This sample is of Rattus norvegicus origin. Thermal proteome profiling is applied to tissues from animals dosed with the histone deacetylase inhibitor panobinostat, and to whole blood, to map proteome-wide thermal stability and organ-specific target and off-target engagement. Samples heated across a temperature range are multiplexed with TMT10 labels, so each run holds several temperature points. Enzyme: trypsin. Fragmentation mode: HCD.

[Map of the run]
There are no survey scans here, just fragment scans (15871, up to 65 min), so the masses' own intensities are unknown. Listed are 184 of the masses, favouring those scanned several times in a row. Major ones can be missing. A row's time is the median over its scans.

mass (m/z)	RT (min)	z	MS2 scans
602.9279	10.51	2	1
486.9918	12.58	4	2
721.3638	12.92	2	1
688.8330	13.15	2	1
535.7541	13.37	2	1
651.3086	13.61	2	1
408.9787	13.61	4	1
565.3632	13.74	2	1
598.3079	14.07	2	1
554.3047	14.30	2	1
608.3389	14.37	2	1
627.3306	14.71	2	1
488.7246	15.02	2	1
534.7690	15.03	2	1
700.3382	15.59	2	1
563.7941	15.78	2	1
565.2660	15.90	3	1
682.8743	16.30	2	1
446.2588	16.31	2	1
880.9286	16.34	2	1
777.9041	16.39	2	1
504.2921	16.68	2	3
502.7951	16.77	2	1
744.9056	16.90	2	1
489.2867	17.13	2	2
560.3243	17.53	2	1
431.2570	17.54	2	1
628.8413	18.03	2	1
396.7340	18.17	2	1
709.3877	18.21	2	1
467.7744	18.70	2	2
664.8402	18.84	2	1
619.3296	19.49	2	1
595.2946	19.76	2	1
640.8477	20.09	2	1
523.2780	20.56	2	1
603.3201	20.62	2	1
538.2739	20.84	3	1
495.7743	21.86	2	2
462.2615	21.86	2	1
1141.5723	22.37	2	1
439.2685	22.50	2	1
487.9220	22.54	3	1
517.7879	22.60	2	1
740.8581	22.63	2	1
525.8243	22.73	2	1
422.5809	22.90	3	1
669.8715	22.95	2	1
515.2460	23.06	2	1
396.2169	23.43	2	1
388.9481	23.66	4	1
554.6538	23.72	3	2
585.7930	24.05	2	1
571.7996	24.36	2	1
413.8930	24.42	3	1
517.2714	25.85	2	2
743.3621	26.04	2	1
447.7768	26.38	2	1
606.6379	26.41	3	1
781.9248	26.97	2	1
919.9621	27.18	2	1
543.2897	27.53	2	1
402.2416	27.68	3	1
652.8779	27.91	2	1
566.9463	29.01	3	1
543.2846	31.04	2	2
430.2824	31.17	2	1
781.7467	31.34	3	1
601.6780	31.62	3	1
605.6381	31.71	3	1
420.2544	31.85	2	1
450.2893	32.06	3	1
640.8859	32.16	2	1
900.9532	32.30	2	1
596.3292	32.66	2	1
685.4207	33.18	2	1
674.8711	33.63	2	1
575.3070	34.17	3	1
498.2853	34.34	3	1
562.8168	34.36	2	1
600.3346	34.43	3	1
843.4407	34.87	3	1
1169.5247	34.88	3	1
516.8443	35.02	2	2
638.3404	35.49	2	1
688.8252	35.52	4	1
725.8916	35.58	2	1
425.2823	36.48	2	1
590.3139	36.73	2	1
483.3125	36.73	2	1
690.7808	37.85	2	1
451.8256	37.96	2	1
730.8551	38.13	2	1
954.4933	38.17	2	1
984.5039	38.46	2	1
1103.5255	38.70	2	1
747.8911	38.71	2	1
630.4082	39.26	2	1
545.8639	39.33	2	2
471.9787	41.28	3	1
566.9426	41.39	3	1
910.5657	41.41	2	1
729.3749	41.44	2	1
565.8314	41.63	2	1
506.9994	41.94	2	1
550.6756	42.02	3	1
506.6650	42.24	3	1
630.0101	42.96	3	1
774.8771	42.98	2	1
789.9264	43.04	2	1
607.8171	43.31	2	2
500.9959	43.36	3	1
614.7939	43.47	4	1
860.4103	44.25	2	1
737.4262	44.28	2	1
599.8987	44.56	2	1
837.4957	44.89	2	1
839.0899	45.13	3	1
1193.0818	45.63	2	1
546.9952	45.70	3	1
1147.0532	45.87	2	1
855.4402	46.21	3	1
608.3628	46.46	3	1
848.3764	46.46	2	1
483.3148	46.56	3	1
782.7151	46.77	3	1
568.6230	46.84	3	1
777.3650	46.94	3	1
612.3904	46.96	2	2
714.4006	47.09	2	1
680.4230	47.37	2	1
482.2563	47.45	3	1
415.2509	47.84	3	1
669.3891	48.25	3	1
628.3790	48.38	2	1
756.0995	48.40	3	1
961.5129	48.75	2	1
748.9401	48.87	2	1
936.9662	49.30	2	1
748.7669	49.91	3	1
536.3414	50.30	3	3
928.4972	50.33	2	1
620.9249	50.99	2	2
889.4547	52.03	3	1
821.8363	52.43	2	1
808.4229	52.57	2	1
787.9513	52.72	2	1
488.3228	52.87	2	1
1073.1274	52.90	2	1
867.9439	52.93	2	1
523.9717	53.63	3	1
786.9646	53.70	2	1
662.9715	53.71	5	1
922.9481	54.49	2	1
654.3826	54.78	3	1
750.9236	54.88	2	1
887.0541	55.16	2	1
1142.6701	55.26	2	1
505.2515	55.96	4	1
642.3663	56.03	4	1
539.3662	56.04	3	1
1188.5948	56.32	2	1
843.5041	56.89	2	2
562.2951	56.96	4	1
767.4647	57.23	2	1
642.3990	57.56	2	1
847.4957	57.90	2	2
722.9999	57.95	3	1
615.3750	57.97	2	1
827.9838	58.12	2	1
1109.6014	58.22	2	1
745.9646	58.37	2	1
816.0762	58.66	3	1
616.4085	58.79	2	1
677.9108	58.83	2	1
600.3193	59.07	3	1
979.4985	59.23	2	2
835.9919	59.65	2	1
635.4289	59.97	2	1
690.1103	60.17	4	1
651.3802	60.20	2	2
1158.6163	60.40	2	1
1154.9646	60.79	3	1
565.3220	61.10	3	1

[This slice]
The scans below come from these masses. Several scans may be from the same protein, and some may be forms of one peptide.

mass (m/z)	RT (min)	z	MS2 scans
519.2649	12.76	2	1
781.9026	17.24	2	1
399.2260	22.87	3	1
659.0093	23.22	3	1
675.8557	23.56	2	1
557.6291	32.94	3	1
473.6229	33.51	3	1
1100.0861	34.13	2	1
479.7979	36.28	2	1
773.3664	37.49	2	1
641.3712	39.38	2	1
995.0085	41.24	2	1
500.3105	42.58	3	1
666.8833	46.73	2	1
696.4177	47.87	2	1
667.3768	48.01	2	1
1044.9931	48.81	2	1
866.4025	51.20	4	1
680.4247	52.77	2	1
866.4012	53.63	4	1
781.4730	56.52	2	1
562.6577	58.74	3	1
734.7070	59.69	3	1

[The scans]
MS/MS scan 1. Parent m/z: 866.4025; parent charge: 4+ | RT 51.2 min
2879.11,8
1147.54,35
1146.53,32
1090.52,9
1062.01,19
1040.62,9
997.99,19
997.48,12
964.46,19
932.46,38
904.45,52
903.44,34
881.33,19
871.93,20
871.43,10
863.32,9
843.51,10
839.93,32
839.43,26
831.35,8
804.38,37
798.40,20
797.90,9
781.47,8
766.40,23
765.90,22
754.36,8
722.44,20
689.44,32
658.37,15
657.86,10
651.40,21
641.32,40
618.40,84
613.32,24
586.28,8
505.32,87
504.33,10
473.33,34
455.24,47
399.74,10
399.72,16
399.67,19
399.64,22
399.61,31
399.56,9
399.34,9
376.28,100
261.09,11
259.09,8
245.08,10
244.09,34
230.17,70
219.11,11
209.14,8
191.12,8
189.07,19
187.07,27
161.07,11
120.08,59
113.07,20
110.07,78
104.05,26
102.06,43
Assignment: AFVHWYVGEGMEEGEFSEAREDM(+15.99)AALEK(+229.16) - fairly confident, 90%
Source protein: Tubulin alpha-1A chain (Tuba1a, P68370) (or a close relative)
Interpreted peaks: 102.06 (immonium E), 104.05 (immonium M), 110.07 (immonium H), 120.08 (immonium F), 161.07 (internal-GM-CO), 187.07 (internal-GE), 189.07 (internal-GM), 191.12 (a2), 219.11 (b2), 230.17 (cleaved tag), 244.09 (internal-GEG), 245.08 (internal-ED), 259.09 (internal-EE), 261.09 (internal-ME), 376.28 (y1), 455.24 (b4), 505.32 (y2), 586.28 (internal-VHWY), 613.32 (a5), 618.40 (y3), 641.32 (b5), 689.44 (y4), 765.90 (y12-CH4SO++), 766.40 (y12-CH4SO++ isotope), 797.90 (y12++), 804.38 (b6), 839.43 (y13-CH4SO++), 839.93 (y13-CH4SO++ isotope), 843.51 (y6-CH4SO), 871.43 (y13++), 871.93 (y13++ isotope), 903.44 (b7), 932.46 (y15-CH4SO++), 964.46 (y15++), 1146.53 (b10), 1147.54 (b10 isotope)

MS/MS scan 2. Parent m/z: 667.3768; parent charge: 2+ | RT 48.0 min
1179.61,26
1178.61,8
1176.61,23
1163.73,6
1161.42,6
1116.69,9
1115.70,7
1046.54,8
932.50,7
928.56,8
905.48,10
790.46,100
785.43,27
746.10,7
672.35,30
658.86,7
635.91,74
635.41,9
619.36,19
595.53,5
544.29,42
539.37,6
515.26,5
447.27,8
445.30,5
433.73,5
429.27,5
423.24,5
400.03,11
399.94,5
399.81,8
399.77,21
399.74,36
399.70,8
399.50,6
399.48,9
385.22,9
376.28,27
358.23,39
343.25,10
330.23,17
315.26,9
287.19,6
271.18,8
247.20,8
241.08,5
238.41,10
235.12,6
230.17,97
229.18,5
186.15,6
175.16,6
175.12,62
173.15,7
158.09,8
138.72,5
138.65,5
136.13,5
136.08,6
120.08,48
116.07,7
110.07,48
Assignment: (+229.16)-QAN(+0.98)AGLFNLR - confident, 99%
Source protein: Thimet oligopeptidase (Thop1, P24155)
Interpreted peaks: 120.08 (immonium F), 158.09 (y1-NH3), 175.12 (y1), 230.17 (cleaved tag), 271.18 (y2-NH3), 330.23 (a1), 358.23 (b1), 385.22 (y3-NH3), 429.27 (b2), 544.29 (b3), 658.86 (p-NH3++), 672.35 (b5), 785.43 (b6), 790.46 (y7), 905.48 (y8), 932.50 (b7), 1046.54 (b8)

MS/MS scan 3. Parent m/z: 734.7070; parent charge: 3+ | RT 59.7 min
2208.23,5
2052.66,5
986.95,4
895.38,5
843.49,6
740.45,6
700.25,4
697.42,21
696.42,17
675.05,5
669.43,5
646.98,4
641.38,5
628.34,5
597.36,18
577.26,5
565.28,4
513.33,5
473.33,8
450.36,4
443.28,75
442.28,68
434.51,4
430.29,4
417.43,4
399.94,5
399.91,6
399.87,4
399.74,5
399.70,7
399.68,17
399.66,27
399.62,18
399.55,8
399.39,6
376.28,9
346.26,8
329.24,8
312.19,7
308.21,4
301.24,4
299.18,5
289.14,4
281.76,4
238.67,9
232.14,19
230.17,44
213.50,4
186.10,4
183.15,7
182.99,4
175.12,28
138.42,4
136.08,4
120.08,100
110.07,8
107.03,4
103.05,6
Assignment: not identified

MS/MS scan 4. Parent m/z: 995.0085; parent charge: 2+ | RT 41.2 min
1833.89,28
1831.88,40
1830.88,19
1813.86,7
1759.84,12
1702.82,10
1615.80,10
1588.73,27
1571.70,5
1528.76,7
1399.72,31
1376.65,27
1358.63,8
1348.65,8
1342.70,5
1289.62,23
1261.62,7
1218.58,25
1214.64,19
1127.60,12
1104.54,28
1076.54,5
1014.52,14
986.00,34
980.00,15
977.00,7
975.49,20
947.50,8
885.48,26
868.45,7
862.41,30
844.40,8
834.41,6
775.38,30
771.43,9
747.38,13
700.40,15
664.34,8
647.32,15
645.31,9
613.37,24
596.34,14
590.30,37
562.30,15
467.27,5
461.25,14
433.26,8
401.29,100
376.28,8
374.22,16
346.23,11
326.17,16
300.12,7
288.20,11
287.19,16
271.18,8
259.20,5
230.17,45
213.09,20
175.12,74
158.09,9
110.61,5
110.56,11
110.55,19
Assignment: (+229.16)-GSSEGQSLENASPDILR - confident, 99%
Source protein: Remodeling and spacing factor 1 (Rsf1, D3ZGQ8)
Interpreted peaks: 158.09 (y1-NH3), 175.12 (y1), 213.09 (internal-PD), 230.17 (cleaved tag), 259.20 (a1), 271.18 (y2-NH3), 287.19 (b1), 288.20 (y2), 300.12 (internal-SPD), 326.17 (internal-PDI), 346.23 (a2), 374.22 (b2), 401.29 (y3), 433.26 (a3), 461.25 (b3), 562.30 (a4), 590.30 (b4), 596.34 (y5-NH3), 613.37 (y5), 647.32 (b5), 700.40 (y6), 747.38 (a6), 771.43 (y7), 775.38 (b6), 834.41 (a7), 844.40 (b7-H2O), 862.41 (b7), 868.45 (y8-NH3), 885.48 (y8), 947.50 (a8), 975.49 (b8), 986.00 (p-H2O++), 1014.52 (y9), 1076.54 (a9), 1104.54 (b9), 1127.60 (y10), 1214.64 (y11), 1218.58 (b10), 1261.62 (a11), 1289.62 (b11), 1342.70 (y12), 1348.65 (a12), 1358.63 (b12-H2O), 1376.65 (b12), 1399.72 (y13), 1528.76 (y14), 1571.70 (b14-NH3), 1588.73 (b14), 1615.80 (y15), 1702.82 (y16)

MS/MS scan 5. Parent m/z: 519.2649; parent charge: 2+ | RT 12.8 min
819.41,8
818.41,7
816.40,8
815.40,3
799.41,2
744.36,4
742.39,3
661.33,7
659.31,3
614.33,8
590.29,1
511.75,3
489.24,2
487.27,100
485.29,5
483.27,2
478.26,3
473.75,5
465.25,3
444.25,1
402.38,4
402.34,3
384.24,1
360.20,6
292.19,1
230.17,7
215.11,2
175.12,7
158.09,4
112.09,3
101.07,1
Assignment: (+229.16)-M(+15.99)ATEQGR - fairly confident, 90%
Source protein: Leukotriene A-4 hydrolase (Lta4h, P30349)
Interpreted peaks: 101.07 (immonium Q), 112.09 (immonium R-NH3), 158.09 (y1-NH3), 175.12 (y1), 215.11 (y2-NH3), 230.17 (cleaved tag), 360.20 (y3), 384.24 (b2-CH4SO), 485.29 (b3-CH4SO), 487.27 (p-CH4SO++), 489.24 (y4), 590.29 (y5), 614.33 (b4-CH4SO), 661.33 (y6), 742.39 (b5-CH4SO), 799.41 (b6-CH4SO)

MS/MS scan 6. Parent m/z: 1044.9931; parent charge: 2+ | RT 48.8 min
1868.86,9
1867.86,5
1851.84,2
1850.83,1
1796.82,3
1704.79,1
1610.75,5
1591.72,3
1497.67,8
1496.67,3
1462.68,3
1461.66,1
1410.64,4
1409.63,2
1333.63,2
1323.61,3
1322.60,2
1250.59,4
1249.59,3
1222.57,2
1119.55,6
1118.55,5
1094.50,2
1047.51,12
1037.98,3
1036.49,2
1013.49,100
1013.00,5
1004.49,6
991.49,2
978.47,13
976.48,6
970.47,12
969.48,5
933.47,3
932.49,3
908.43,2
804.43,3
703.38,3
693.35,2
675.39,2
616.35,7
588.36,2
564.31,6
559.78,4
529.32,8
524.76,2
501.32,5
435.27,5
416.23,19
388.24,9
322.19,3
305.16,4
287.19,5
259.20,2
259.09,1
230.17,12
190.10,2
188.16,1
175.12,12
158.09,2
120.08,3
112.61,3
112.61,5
Assignment: (+229.16)-GEISSTQDAMM(+15.99)EEIFR - fairly confident, 90% / (+229.16)-GEISSTQDAM(+15.99)MEEIFR - doubtful, 10%
Same sequence; the site is what is uncertain.
Source protein: Bleomycin hydrolase (Blmh, P70645)
Interpreted peaks (top candidate): 120.08 (immonium F), 158.09 (y1-NH3), 175.12 (y1), 230.17 (cleaved tag), 259.20 (a1), 287.19 (b1), 305.16 (y2-NH3), 322.19 (y2), 388.24 (a2), 416.23 (b2), 435.27 (y3), 501.32 (a3), 529.32 (b3), 564.31 (y4), 588.36 (a4), 616.35 (b4), 675.39 (a5), 693.35 (y5), 703.38 (b5), 804.43 (b6), 932.49 (b7), 978.47 (y8-CH4SO), 1013.00 (p-CH4SO++), 1036.49 (p-NH3++), 1047.51 (b8), 1118.55 (b9), 1119.55 (b9 isotope), 1249.59 (b10), 1322.60 (y11-CH4SO), 1409.63 (y12-CH4SO), 1461.66 (b12-CH4SO), 1496.67 (y13-CH4SO)

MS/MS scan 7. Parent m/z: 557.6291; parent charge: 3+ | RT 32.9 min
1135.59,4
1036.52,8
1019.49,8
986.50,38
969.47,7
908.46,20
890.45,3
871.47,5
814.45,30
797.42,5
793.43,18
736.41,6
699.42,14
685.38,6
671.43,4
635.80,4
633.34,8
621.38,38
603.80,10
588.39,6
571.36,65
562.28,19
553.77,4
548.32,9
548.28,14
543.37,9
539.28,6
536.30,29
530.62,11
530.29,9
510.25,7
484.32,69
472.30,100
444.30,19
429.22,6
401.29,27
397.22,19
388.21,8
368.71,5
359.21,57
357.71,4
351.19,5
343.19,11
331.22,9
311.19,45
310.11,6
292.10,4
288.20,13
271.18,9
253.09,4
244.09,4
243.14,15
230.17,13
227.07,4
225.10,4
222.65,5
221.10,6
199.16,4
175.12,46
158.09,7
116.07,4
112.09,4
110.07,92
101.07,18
Assignment: (+229.16)-EIVQDGDHM(+15.99)IIR - confident, 99%
Source protein: Retinol-binding protein 1 (Rbp1, P02696)
Interpreted peaks: 101.07 (immonium Q), 110.07 (immonium H), 112.09 (immonium R-NH3), 158.09 (y1-NH3), 175.12 (y1), 225.10 (internal-DH-CO), 230.17 (cleaved tag), 244.09 (internal-QD), 253.09 (internal-DH), 271.18 (y2-NH3), 288.20 (y2), 310.11 (internal-GDH), 311.19 (y5-CH4SO++), 331.22 (a1), 343.19 (y5++), 359.21 (b1), 397.22 (y7-CH4SO++), 401.29 (y3), 429.22 (y7++), 444.30 (a2), 472.30 (b2), 484.32 (y4-CH4SO), 536.30 (p-CH4SO+++), 543.37 (a3), 548.32 (y4), 553.77 (b8-NH3++), 562.28 (b8++), 571.36 (b3), 621.38 (y5-CH4SO), 635.80 (b9++), 671.43 (a4), 685.38 (y5), 699.42 (b4), 736.41 (y6-CH4SO), 793.43 (y7-CH4SO), 797.42 (b5-NH3), 814.45 (b5), 871.47 (b6), 908.46 (y8-CH4SO), 969.47 (b7-NH3), 986.50 (b7), 1036.52 (y9-CH4SO), 1135.59 (y10-CH4SO)

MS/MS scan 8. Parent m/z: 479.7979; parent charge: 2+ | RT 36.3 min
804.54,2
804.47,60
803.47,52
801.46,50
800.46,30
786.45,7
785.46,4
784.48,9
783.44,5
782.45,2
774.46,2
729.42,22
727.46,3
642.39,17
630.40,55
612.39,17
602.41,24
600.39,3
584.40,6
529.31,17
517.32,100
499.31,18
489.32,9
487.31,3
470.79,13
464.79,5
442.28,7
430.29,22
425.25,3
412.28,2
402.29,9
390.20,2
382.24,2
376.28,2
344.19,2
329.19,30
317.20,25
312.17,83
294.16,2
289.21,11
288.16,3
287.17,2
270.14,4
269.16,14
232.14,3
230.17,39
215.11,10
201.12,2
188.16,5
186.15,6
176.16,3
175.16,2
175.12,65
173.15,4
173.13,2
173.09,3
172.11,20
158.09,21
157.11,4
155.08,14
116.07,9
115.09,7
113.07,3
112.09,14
Assignment: (+229.16)-SLSLPGR - confident, 99%
Source protein: Synaptopodin-2 (Synpo2, D4A702)
Interpreted peaks: 112.09 (immonium R-NH3), 155.08 (internal-PG), 157.11 (y1-H2O), 158.09 (y1-NH3), 173.13 (internal-LS-CO), 175.12 (y1), 201.12 (internal-LS), 215.11 (y2-NH3), 230.17 (cleaved tag), 232.14 (y2), 289.21 (a1), 312.17 (y3-NH3), 317.20 (b1), 329.19 (y3), 402.29 (a2), 412.28 (b2-H2O), 425.25 (y4-NH3), 430.29 (b2), 442.28 (y4), 470.79 (p-H2O++), 489.32 (a3), 499.31 (b3-H2O), 517.32 (b3), 529.31 (y5), 602.41 (a4), 612.39 (b4-H2O), 630.40 (b4), 642.39 (y6), 727.46 (b5), 784.48 (b6)

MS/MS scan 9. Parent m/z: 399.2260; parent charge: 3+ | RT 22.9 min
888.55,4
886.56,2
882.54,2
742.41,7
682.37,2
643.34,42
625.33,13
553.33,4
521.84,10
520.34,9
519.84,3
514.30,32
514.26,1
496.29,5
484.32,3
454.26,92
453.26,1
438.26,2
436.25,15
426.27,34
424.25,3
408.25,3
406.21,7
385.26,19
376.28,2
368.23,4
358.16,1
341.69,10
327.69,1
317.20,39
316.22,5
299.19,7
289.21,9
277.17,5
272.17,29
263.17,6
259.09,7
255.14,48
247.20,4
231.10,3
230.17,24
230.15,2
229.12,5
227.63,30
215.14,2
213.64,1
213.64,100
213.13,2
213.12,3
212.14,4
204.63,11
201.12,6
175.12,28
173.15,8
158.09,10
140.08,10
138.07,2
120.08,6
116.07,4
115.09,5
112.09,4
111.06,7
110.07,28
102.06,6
Assignment: (+229.16)-SHVEELPR - confident, 99%
Source protein: Unconventional myosin-IXb (Myo9b, Q63358)
Interpreted peaks: 102.06 (immonium E), 110.07 (immonium H), 112.09 (immonium R-NH3), 158.09 (y1-NH3), 175.12 (y1), 201.12 (internal-VE-CO), 227.63 (b2++), 229.12 (internal-VE), 230.17 (cleaved tag), 231.10 (internal-EE-CO), 255.14 (y2-NH3), 259.09 (internal-EE), 272.17 (y2), 277.17 (b3++), 289.21 (a1), 317.20 (b1), 341.69 (b4++), 358.16 (internal-VEE), 368.23 (y3-NH3), 385.26 (y3), 406.21 (b5++), 426.27 (a2), 436.25 (b2-H2O), 454.26 (b2), 496.29 (y4-H2O), 514.30 (y4), 553.33 (b3), 625.33 (y5-H2O), 643.34 (y5), 682.37 (b4), 742.41 (y6)

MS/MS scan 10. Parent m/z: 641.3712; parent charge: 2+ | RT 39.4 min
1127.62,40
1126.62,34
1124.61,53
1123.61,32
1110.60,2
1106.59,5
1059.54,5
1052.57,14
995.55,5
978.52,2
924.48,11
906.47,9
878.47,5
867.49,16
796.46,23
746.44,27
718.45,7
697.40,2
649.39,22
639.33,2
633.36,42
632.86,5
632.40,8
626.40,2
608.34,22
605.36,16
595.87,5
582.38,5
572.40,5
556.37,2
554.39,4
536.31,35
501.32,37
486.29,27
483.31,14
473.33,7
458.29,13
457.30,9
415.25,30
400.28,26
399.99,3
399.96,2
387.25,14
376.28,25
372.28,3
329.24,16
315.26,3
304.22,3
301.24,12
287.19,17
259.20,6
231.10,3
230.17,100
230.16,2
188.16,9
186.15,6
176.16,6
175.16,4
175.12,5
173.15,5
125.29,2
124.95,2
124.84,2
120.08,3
Assignment: (+229.16)-GQAFLC(+57.02)K(+229.16) - confident, 99%
Source protein: Complement factor I (Cfi, Q9WUW3)
Interpreted peaks: 120.08 (immonium F), 230.17 (cleaved tag), 259.20 (a1), 287.19 (b1), 376.28 (y1), 387.25 (a2), 415.25 (b2), 458.29 (a3), 486.29 (b3), 536.31 (y2), 605.36 (a4), 632.86 (p-NH3++), 633.36 (b4), 649.39 (y3), 718.45 (a5), 746.44 (b5), 796.46 (y4), 867.49 (y5), 878.47 (a6), 906.47 (b6), 978.52 (y6-NH3), 995.55 (y6)

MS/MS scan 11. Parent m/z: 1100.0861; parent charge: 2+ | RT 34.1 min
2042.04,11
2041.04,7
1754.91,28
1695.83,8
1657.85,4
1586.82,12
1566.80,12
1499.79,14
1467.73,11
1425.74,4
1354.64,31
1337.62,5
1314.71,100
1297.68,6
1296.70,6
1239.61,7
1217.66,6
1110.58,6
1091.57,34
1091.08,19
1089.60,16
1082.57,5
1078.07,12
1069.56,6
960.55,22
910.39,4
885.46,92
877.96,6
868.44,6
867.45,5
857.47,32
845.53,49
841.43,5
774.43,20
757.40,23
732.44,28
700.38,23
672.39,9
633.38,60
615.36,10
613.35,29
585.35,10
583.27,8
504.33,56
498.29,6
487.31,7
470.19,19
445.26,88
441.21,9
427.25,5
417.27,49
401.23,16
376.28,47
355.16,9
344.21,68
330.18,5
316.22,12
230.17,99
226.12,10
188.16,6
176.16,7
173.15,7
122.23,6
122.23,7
Assignment: (+229.16)-NTPASGQPQEDLVEQK(+229.16) - confident, 99%
Source protein: Complement factor I (Cfi, Q9WUW3)
Interpreted peaks: 226.12 (internal-QP), 230.17 (cleaved tag), 316.22 (a1), 344.21 (b1), 355.16 (internal-PQE), 376.28 (y1), 417.27 (a2), 427.25 (b2-H2O), 441.21 (internal-PASGQ), 445.26 (b2), 470.19 (internal-PQED), 487.31 (y2-NH3), 504.33 (y2), 583.27 (internal-PQEDL), 585.35 (a4), 613.35 (b4), 615.36 (y3-H2O), 633.38 (y3), 672.39 (a5), 700.38 (b5), 732.44 (y4), 757.40 (b6), 845.53 (y5), 857.47 (a7), 867.45 (b7-H2O), 868.44 (b7-NH3), 877.96 (y14++), 885.46 (b7), 960.55 (y6), 1089.60 (y7), 1091.08 (p-H2O++), 1091.57 (p-NH3++), 1110.58 (b9), 1217.66 (y8), 1239.61 (b10), 1296.70 (y9-H2O), 1297.68 (y9-NH3), 1314.71 (y9), 1337.62 (b11-NH3), 1354.64 (b11), 1425.74 (y10-NH3), 1467.73 (b12), 1499.79 (y11), 1566.80 (b13), 1586.82 (y12), 1657.85 (y13), 1695.83 (b14), 1754.91 (y14)

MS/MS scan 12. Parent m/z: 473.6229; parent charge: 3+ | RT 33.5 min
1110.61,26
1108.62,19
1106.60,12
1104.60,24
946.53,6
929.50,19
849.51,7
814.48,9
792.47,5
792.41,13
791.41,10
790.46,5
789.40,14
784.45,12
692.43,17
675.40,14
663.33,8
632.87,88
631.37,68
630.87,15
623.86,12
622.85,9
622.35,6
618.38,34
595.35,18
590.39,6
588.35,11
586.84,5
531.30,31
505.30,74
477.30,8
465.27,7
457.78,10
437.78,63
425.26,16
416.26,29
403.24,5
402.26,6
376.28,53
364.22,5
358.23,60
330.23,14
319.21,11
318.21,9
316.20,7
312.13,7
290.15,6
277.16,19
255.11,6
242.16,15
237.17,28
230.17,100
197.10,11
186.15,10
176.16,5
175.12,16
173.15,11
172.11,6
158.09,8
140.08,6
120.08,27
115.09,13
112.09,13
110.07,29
Assignment: (+229.16)-QFLGRDPK(+229.16) - confident, 99%
Source protein: Thimet oligopeptidase (Thop1, P24155)
Interpreted peaks: 112.09 (immonium R-NH3), 120.08 (immonium F), 230.17 (cleaved tag), 237.17 (y2++), 330.23 (a1), 358.23 (b1), 364.22 (y4-NH3++), 376.28 (y1), 416.26 (b5++), 457.78 (y6++), 477.30 (a2), 505.30 (b2), 588.35 (y3), 590.39 (a3), 618.38 (b3), 675.40 (b4), 784.45 (y5-NH3), 814.48 (b5-NH3), 929.50 (b6-NH3), 946.53 (b6)

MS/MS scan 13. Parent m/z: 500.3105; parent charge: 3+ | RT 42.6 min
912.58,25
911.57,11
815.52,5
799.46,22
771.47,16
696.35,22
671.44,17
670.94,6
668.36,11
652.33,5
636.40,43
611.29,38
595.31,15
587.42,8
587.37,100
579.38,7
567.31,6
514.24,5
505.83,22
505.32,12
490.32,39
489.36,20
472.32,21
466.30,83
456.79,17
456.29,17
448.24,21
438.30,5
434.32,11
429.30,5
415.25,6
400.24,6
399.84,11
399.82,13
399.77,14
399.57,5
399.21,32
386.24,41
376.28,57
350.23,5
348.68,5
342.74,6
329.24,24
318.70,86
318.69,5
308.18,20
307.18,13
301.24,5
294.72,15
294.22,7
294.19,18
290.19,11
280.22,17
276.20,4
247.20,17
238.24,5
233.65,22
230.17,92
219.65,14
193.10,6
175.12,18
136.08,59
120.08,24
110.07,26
Assignment: (+229.16)-VHIGYLPNK(+229.16) - confident, 99%
Source protein: GTP cyclohydrolase 1 (Gch1, P22288)
Interpreted peaks: 110.07 (immonium H), 136.08 (immonium Y), 230.17 (cleaved tag), 233.65 (b2++), 290.19 (b3++), 294.19 (y3++), 301.24 (a1), 318.70 (b4++), 329.24 (b1), 376.28 (y1), 400.24 (b5++), 438.30 (a2), 466.30 (b2), 490.32 (y2), 579.38 (b3), 587.37 (y3), 636.40 (b4), 771.47 (a5), 799.46 (b5)

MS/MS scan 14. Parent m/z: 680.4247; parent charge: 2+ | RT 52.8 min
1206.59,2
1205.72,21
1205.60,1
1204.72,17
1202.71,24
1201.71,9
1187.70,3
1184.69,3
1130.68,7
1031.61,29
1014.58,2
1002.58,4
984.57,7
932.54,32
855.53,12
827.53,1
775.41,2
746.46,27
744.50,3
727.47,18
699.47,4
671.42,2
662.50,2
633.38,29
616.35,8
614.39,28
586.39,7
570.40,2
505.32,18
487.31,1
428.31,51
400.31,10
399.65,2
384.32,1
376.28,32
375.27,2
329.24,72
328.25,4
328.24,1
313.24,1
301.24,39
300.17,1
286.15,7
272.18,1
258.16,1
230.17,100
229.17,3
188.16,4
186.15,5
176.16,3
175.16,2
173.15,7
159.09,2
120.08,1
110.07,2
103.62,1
Assignment: (+229.16)-VVWLQEK(+229.16) - confident, 99%
Source protein: Thimet oligopeptidase (Thop1, P24155)
Interpreted peaks: 159.09 (immonium W), 230.17 (cleaved tag), 258.16 (internal-VW-CO), 272.18 (internal-WL-CO), 286.15 (internal-VW), 300.17 (internal-WL), 301.24 (a1), 329.24 (b1), 376.28 (y1), 400.31 (a2), 428.31 (b2), 487.31 (y2-H2O), 505.32 (y2), 586.39 (a3), 614.39 (b3), 616.35 (y3-NH3), 633.38 (y3), 671.42 (p-H2O++), 699.47 (a4), 727.47 (b4), 746.46 (y4), 827.53 (a5), 855.53 (b5), 932.54 (y5), 984.57 (b6), 1014.58 (y6-NH3), 1031.61 (y6)

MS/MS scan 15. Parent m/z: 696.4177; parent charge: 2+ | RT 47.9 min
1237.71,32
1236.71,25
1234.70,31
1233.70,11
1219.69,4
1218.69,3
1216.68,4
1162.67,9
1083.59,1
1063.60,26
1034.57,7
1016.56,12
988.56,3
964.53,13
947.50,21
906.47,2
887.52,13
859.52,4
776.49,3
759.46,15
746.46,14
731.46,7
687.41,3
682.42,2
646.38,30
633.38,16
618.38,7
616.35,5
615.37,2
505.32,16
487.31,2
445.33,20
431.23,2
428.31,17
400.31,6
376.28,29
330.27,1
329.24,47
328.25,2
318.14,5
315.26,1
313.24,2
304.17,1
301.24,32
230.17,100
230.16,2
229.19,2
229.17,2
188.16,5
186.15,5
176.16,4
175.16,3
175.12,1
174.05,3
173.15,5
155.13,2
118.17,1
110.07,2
Relative to scan 14, the neutral mass is about 31.99 Da heavier. Recurring here: that scan's b1, b2, y1, y2, y3 and y4. Moved by the same mass: that scan's b3 to 646.38, b4 to 759.46, b5 to 887.52, b6 to 1016.56, y5 to 964.53.
Assignment: (+229.16)-VVW(+31.99)LQEK(+229.16) - fairly confident, 90%
Source protein: Thimet oligopeptidase (Thop1, P24155)
Interpreted peaks: 230.17 (cleaved tag), 301.24 (a1), 318.14 (internal-VW(+31.99)), 329.24 (b1), 376.28 (y1), 400.31 (a2), 428.31 (b2), 431.23 (internal-VW(+31.99)L), 487.31 (y2-H2O), 505.32 (y2), 615.37 (y3-H2O), 616.35 (y3-NH3), 618.38 (a3), 633.38 (y3), 646.38 (b3), 687.41 (p-H2O++), 731.46 (a4), 746.46 (y4), 759.46 (b4), 859.52 (a5), 887.52 (b5), 947.50 (y5-NH3), 964.53 (y5), 988.56 (a6), 1016.56 (b6), 1063.60 (y6)

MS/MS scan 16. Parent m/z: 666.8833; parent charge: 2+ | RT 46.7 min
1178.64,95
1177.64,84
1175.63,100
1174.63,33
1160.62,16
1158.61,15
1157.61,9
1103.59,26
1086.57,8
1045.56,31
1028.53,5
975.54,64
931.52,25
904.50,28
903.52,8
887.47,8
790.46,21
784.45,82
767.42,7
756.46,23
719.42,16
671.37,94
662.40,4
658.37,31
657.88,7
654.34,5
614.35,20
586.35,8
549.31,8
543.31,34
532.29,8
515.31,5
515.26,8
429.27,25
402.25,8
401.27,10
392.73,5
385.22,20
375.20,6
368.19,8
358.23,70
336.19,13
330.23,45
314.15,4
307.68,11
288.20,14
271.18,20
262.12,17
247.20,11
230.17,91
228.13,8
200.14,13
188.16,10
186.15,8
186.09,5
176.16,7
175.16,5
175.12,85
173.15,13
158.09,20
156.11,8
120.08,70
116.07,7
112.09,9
Compared with scan 2, this peptide measures about 0.99 Da lighter. The peaks in common include scan 2's b1, b2, y1 and y7. Moved by the same mass: scan 2's b3 to 543.31, b5 to 671.37, b6 to 784.45, b7 to 931.52, b8 to 1045.56.
Assignment: (+229.16)-QANAGLFNLR - confident, 99%
Source protein: Thimet oligopeptidase (Thop1, P24155)
Interpreted peaks: 112.09 (immonium R-NH3), 120.08 (immonium F), 158.09 (y1-NH3), 175.12 (y1), 186.09 (internal-AN), 200.14 (internal-NL-CO), 228.13 (internal-NL), 230.17 (cleaved tag), 262.12 (internal-FN), 271.18 (y2-NH3), 288.20 (y2), 314.15 (internal-ANAG), 330.23 (a1), 358.23 (b1), 375.20 (internal-LFN), 385.22 (y3-NH3), 401.27 (a2), 402.25 (y3), 429.27 (b2), 515.31 (a3), 532.29 (y4-NH3), 543.31 (b3), 549.31 (y4), 586.35 (a4), 614.35 (b4), 654.34 (b5-NH3), 657.88 (p-H2O++), 658.37 (p-NH3++), 662.40 (y5), 671.37 (b5), 719.42 (y6), 756.46 (a6), 767.42 (b6-NH3), 784.45 (b6), 790.46 (y7), 887.47 (y8-NH3), 903.52 (a7), 904.50 (y8), 931.52 (b7), 975.54 (y9), 1028.53 (b8-NH3), 1045.56 (b8)

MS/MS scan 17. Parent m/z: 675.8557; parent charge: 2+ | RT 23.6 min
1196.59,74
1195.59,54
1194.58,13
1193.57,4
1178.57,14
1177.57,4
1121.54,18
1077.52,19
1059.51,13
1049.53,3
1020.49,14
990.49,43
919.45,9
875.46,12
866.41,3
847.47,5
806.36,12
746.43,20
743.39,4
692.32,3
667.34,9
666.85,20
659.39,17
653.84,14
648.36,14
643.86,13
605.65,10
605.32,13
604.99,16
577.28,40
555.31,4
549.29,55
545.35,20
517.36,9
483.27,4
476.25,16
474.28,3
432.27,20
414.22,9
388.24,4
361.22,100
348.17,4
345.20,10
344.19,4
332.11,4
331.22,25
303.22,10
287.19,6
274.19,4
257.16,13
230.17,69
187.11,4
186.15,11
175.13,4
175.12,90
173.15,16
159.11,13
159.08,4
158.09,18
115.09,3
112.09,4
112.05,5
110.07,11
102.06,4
Assignment: (+229.16)-TTINSEDSVR - confident, 99%
Source protein: HEAT repeat containing 5A (Heatr5a, A0ABK0LG41)
Interpreted peaks: 102.06 (immonium E), 112.09 (immonium R-NH3), 158.09 (y1-NH3), 159.11 (internal-SV-CO), 175.12 (y1), 187.11 (internal-SV), 230.17 (cleaved tag), 257.16 (y2-NH3), 274.19 (y2), 303.22 (a1), 331.22 (b1), 332.11 (internal-SED), 344.19 (y3-NH3), 361.22 (y3), 432.27 (b2), 476.25 (y4), 517.36 (a3), 545.35 (b3), 659.39 (b4), 666.85 (p-H2O++), 667.34 (p-NH3++), 692.32 (y6), 746.43 (b5), 806.36 (y7), 847.47 (a6), 875.46 (b6), 919.45 (y8), 990.49 (b7), 1020.49 (y9), 1049.53 (a8), 1059.51 (b8-H2O), 1077.52 (b8)

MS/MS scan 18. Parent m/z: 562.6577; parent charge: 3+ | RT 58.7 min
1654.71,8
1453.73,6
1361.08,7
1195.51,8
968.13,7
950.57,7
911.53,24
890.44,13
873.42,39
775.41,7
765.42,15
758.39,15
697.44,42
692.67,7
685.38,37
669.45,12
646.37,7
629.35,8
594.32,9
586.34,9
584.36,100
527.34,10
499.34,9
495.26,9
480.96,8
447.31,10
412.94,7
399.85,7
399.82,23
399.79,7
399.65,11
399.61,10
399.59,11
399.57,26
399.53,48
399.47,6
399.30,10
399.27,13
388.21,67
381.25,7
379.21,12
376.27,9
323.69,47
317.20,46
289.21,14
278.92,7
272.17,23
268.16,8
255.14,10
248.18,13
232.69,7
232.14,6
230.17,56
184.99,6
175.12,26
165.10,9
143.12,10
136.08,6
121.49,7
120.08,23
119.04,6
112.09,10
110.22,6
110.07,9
Assignment: (+229.16)-SPLGLVDEAFRPR - confident, 99%
Source protein: Synaptopodin-2 (Synpo2, D4A702)
Interpreted peaks: 112.09 (immonium R-NH3), 120.08 (immonium F), 175.12 (y1), 230.17 (cleaved tag), 255.14 (y2-NH3), 268.16 (internal-PLG), 272.17 (y2), 289.21 (a1), 317.20 (b1), 323.69 (y5++), 379.21 (y6-H2O++), 381.25 (internal-PLGL), 388.21 (y6++), 495.26 (y8++), 499.34 (a3), 527.34 (b3), 584.36 (b4), 629.35 (y5-NH3), 646.37 (y5), 669.45 (a5), 685.38 (y12++), 697.44 (b5), 758.39 (y6-NH3), 775.41 (y6), 873.42 (y7-NH3), 890.44 (y7), 911.53 (b7)

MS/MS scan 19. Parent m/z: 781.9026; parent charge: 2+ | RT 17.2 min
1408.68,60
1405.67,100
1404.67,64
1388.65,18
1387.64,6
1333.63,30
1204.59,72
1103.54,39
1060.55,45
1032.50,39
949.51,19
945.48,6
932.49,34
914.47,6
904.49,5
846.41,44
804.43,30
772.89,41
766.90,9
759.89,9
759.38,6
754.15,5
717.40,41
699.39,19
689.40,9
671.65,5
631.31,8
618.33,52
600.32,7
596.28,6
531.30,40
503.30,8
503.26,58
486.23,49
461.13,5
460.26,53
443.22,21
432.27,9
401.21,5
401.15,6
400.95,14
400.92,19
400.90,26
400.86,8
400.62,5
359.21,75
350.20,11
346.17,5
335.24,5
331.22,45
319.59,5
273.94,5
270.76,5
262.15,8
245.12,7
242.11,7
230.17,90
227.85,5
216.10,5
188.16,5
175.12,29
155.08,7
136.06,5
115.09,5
Assignment: (+229.16)-ETASVSQQPGSSR - confident, 99%
Source protein: Capping protein inhibiting regulator of actin dynamics (Cracd, A0ABK0LCY4)
Interpreted peaks: 155.08 (internal-PG), 175.12 (y1), 216.10 (internal-SQ), 230.17 (cleaved tag), 242.11 (internal-PGS), 245.12 (y2-NH3), 262.15 (y2), 331.22 (a1), 359.21 (b1), 432.27 (a2), 443.22 (internal-VSQQ), 460.26 (b2), 486.23 (y5-NH3), 503.26 (y5), 531.30 (b3), 600.32 (b4-H2O), 618.33 (b4), 631.31 (y6), 689.40 (a5), 699.39 (b5-H2O), 717.40 (b5), 759.38 (y7), 772.89 (p-H2O++), 804.43 (b6), 846.41 (y8), 904.49 (a7), 914.47 (b7-H2O), 932.49 (b7), 945.48 (y9), 1032.50 (y10), 1060.55 (b8), 1103.54 (y11), 1204.59 (y12)

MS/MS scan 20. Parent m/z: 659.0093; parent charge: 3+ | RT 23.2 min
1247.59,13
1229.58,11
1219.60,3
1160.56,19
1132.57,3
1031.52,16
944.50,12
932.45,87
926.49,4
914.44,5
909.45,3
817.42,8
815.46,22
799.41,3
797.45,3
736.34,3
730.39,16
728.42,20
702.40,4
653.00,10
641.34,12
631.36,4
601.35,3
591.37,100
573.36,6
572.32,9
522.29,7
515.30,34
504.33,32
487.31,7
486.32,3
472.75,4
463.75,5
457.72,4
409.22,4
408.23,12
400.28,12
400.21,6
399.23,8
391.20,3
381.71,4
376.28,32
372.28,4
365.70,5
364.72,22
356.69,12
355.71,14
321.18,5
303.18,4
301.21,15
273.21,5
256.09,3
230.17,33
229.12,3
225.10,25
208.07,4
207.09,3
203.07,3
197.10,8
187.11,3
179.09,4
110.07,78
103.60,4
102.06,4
Assignment: (+229.16)-AVDGSASDVESHSQK(+229.16) - confident, 99%
Source protein: Remodeling and spacing factor 1 (Rsf1, D3ZGQ8)
Interpreted peaks: 102.06 (immonium E), 110.07 (immonium H), 197.10 (internal-SH-CO), 203.07 (internal-SD), 207.09 (internal-SH-H2O), 225.10 (internal-SH), 229.12 (internal-VE), 230.17 (cleaved tag), 273.21 (a1), 301.21 (b1), 355.71 (y4-H2O++), 364.72 (y4++), 372.28 (a2), 376.28 (y1), 399.23 (y5-H2O++), 400.28 (b2), 408.23 (y5++), 463.75 (y6-H2O++), 472.75 (y6++), 486.32 (y2-H2O), 487.31 (a3), 504.33 (y2), 515.30 (b3), 522.29 (y7++), 572.32 (b4), 573.36 (y3-H2O), 591.37 (y3), 641.34 (b5-H2O), 653.00 (p-H2O+++), 702.40 (a6), 728.42 (y4), 730.39 (b6), 736.34 (b13++), 797.45 (y5-H2O), 799.41 (b7-H2O), 815.46 (y5), 817.42 (b7), 914.44 (b8-H2O), 926.49 (y6-H2O), 932.45 (b8), 944.50 (y6), 1031.52 (b9), 1132.57 (a10), 1160.56 (b10), 1219.60 (a11), 1229.58 (b11-H2O), 1247.59 (b11)

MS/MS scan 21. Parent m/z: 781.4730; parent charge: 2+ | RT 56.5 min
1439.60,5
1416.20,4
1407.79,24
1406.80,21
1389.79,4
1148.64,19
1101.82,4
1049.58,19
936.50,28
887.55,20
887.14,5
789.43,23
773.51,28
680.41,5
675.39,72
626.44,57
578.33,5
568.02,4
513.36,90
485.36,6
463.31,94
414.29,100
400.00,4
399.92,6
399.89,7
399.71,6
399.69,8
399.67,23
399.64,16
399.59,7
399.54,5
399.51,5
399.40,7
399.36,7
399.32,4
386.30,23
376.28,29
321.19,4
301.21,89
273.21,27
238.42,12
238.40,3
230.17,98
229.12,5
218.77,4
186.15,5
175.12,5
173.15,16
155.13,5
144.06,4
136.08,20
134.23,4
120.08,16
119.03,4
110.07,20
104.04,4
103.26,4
Assignment: (+229.16)-AIVLFNPDSK(+229.16) - confident, 99%
Source protein: Retinoic acid receptor RXR-alpha (Rxra, Q05343)
Interpreted peaks: 120.08 (immonium F), 230.17 (cleaved tag), 273.21 (a1), 301.21 (b1), 376.28 (y1), 386.30 (a2), 414.29 (b2), 463.31 (y2), 485.36 (a3), 513.36 (b3), 578.33 (y3), 626.44 (b4), 675.39 (y4), 773.51 (b5), 789.43 (y5), 887.55 (b6), 936.50 (y6), 1049.58 (y7), 1148.64 (y8)

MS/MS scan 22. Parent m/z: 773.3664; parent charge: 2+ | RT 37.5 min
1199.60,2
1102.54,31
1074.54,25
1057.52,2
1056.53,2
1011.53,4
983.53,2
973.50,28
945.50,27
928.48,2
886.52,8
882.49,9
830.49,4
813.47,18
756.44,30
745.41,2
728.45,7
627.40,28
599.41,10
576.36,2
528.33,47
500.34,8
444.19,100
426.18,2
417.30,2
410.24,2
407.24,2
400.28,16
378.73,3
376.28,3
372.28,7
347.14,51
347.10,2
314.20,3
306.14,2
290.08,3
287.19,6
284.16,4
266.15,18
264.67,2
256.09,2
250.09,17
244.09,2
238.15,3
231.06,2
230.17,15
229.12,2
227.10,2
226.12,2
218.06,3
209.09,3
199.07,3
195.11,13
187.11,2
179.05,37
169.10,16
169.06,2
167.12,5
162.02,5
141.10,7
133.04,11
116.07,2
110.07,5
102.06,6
Assignment: (+229.16)-GLQVEGC(+57.02)EPPAC(+57.02) - confident, 99%
Source protein: Thimet oligopeptidase (Thop1, P24155)
Interpreted peaks: 102.06 (immonium E), 133.04 (immonium C(cam)), 141.10 (internal-PA-CO), 167.12 (internal-PP-CO), 169.10 (internal-PA), 179.05 (y1), 195.11 (internal-PP), 209.09 (internal-EP-H2O), 218.06 (internal-GC(+57.02)), 227.10 (internal-EP), 229.12 (internal-VE), 230.17 (cleaved tag), 250.09 (y2), 266.15 (internal-PPA), 287.19 (b1), 290.08 (internal-C(+57.02)E), 347.10 (internal-EGC(+57.02)), 347.14 (y3), 372.28 (a2), 400.28 (b2), 426.18 (y4-H2O), 444.19 (y4), 500.34 (a3), 528.33 (b3), 599.41 (a4), 627.40 (b4), 728.45 (a5), 756.44 (b5), 813.47 (b6), 945.50 (a7), 973.50 (b7), 1074.54 (a8), 1102.54 (b8), 1199.60 (b9)

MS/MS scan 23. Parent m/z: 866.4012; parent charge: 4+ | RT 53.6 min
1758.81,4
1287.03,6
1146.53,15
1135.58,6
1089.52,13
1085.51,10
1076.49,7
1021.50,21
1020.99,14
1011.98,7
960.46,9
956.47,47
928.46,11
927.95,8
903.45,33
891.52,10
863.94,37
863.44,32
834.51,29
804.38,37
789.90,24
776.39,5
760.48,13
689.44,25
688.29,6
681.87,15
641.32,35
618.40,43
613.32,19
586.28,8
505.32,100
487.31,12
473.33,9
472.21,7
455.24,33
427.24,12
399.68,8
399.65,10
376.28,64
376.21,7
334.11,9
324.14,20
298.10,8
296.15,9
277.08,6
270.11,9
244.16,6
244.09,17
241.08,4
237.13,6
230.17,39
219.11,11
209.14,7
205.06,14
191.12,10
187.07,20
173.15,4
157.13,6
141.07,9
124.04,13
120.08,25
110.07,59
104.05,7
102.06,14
Same precursor as scan 1, but 2 min later. A modification may sit on another residue here, which would move the fragments between the two sites. Recurring here: that scan's b5, b6, b7, b10, y1, y2, y3 and y4.
Assignment: AFVHWYVGEGM(+15.99)EEGEFSEAREDMAALEK(+229.16) - confident, 99%
Source protein: Tubulin alpha-1A chain (Tuba1a, P68370) (or a close relative)
Interpreted peaks: 102.06 (immonium E), 104.05 (immonium M), 110.07 (immonium H), 120.08 (immonium F), 187.07 (internal-GE), 191.12 (a2), 205.06 (internal-GM(+15.99)), 209.14 (internal-VH-CO), 219.11 (b2), 230.17 (cleaved tag), 237.13 (internal-VH), 244.09 (internal-GEG), 244.16 (y2-H2O++), 277.08 (internal-M(+15.99)E), 296.15 (internal-HW-CO), 324.14 (internal-HW), 334.11 (internal-EGM(+15.99)), 376.28 (y1), 427.24 (a4), 455.24 (b4), 472.21 (internal-ARED), 487.31 (y2-H2O), 505.32 (y2), 586.28 (internal-VHWY), 613.32 (a5), 618.40 (y3), 641.32 (b5), 681.87 (y10++), 689.44 (y4), 760.48 (y5), 776.39 (a6), 789.90 (y12++), 804.38 (b6), 863.44 (y13++), 863.94 (y13++ isotope), 891.52 (y6), 903.45 (b7), 927.95 (y14++), 928.46 (y14++ isotope), 956.47 (y15++), 960.46 (b8), 1011.98 (y16-H2O++), 1020.99 (y16++), 1021.50 (y16++ isotope), 1085.51 (y17++), 1089.52 (b9), 1135.58 (y8), 1146.53 (b10)

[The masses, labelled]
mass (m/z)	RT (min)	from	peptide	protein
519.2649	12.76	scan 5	(+229.16)-M(+15.99)ATEQGR	Lta4h
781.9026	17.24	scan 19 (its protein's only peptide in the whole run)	(+229.16)-ETASVSQQPGSSR	Cracd (rests on one peptide)
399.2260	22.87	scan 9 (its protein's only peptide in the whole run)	(+229.16)-SHVEELPR	Myo9b (rests on one peptide)
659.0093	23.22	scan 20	(+229.16)-AVDGSASDVESHSQK(+229.16)	Rsf1
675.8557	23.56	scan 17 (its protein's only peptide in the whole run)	(+229.16)-TTINSEDSVR	Heatr5a (rests on one peptide)
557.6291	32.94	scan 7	(+229.16)-EIVQDGDHM(+15.99)IIR	Rbp1
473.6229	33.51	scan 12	(+229.16)-QFLGRDPK(+229.16)	Thop1
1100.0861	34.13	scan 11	(+229.16)-NTPASGQPQEDLVEQK(+229.16)	Cfi
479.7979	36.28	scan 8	(+229.16)-SLSLPGR	Synpo2
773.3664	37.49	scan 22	(+229.16)-GLQVEGC(+57.02)EPPAC(+57.02)	Thop1
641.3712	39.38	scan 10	(+229.16)-GQAFLC(+57.02)K(+229.16)	Cfi
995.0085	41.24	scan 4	(+229.16)-GSSEGQSLENASPDILR	Rsf1
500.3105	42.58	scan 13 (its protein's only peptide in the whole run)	(+229.16)-VHIGYLPNK(+229.16)	Gch1 (rests on one peptide)
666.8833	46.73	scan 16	(+229.16)-QANAGLFNLR	Thop1
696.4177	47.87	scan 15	(+229.16)-VVW(+31.99)LQEK(+229.16)	Thop1
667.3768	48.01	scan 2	(+229.16)-QAN(+0.98)AGLFNLR	Thop1
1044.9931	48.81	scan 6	(+229.16)-GEISSTQDAMM(+15.99)EEIFR (site uncertain)	Blmh
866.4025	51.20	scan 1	AFVHWYVGEGMEEGEFSEAREDM(+15.99)AALEK(+229.16)	Tuba1a (or a close relative)
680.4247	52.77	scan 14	(+229.16)-VVWLQEK(+229.16)	Thop1
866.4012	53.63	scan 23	AFVHWYVGEGM(+15.99)EEGEFSEAREDMAALEK(+229.16)	Tuba1a (or a close relative)
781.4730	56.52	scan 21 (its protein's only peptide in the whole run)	(+229.16)-AIVLFNPDSK(+229.16)	Rxra (rests on one peptide)
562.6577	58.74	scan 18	(+229.16)-SPLGLVDEAFRPR	Synpo2
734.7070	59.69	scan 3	unlabelled	-

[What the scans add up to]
- Scans 2, 12, 14, 15, 16 and 22: 4 peptides of Thimet oligopeptidase (Thop1, P24155). These scans cover residues 122-128, 544-553, 660-667 and 676-687 of its 687 residues.
- Scans 4 and 20: 2 peptides of Remodeling and spacing factor 1 (Rsf1, D3ZGQ8). These scans cover residues 516-530 and 658-674 of its 1448 residues.
- Scans 8 and 18: 2 peptides of Synaptopodin-2 (Synpo2, D4A702). These scans cover residues 1088-1094 and 1137-1149 of its 1262 residues.
- Scans 10 and 11: 2 peptides of Complement factor I (Cfi, Q9WUW3). These scans cover residues 20-35 and 266-272 of its 604 residues.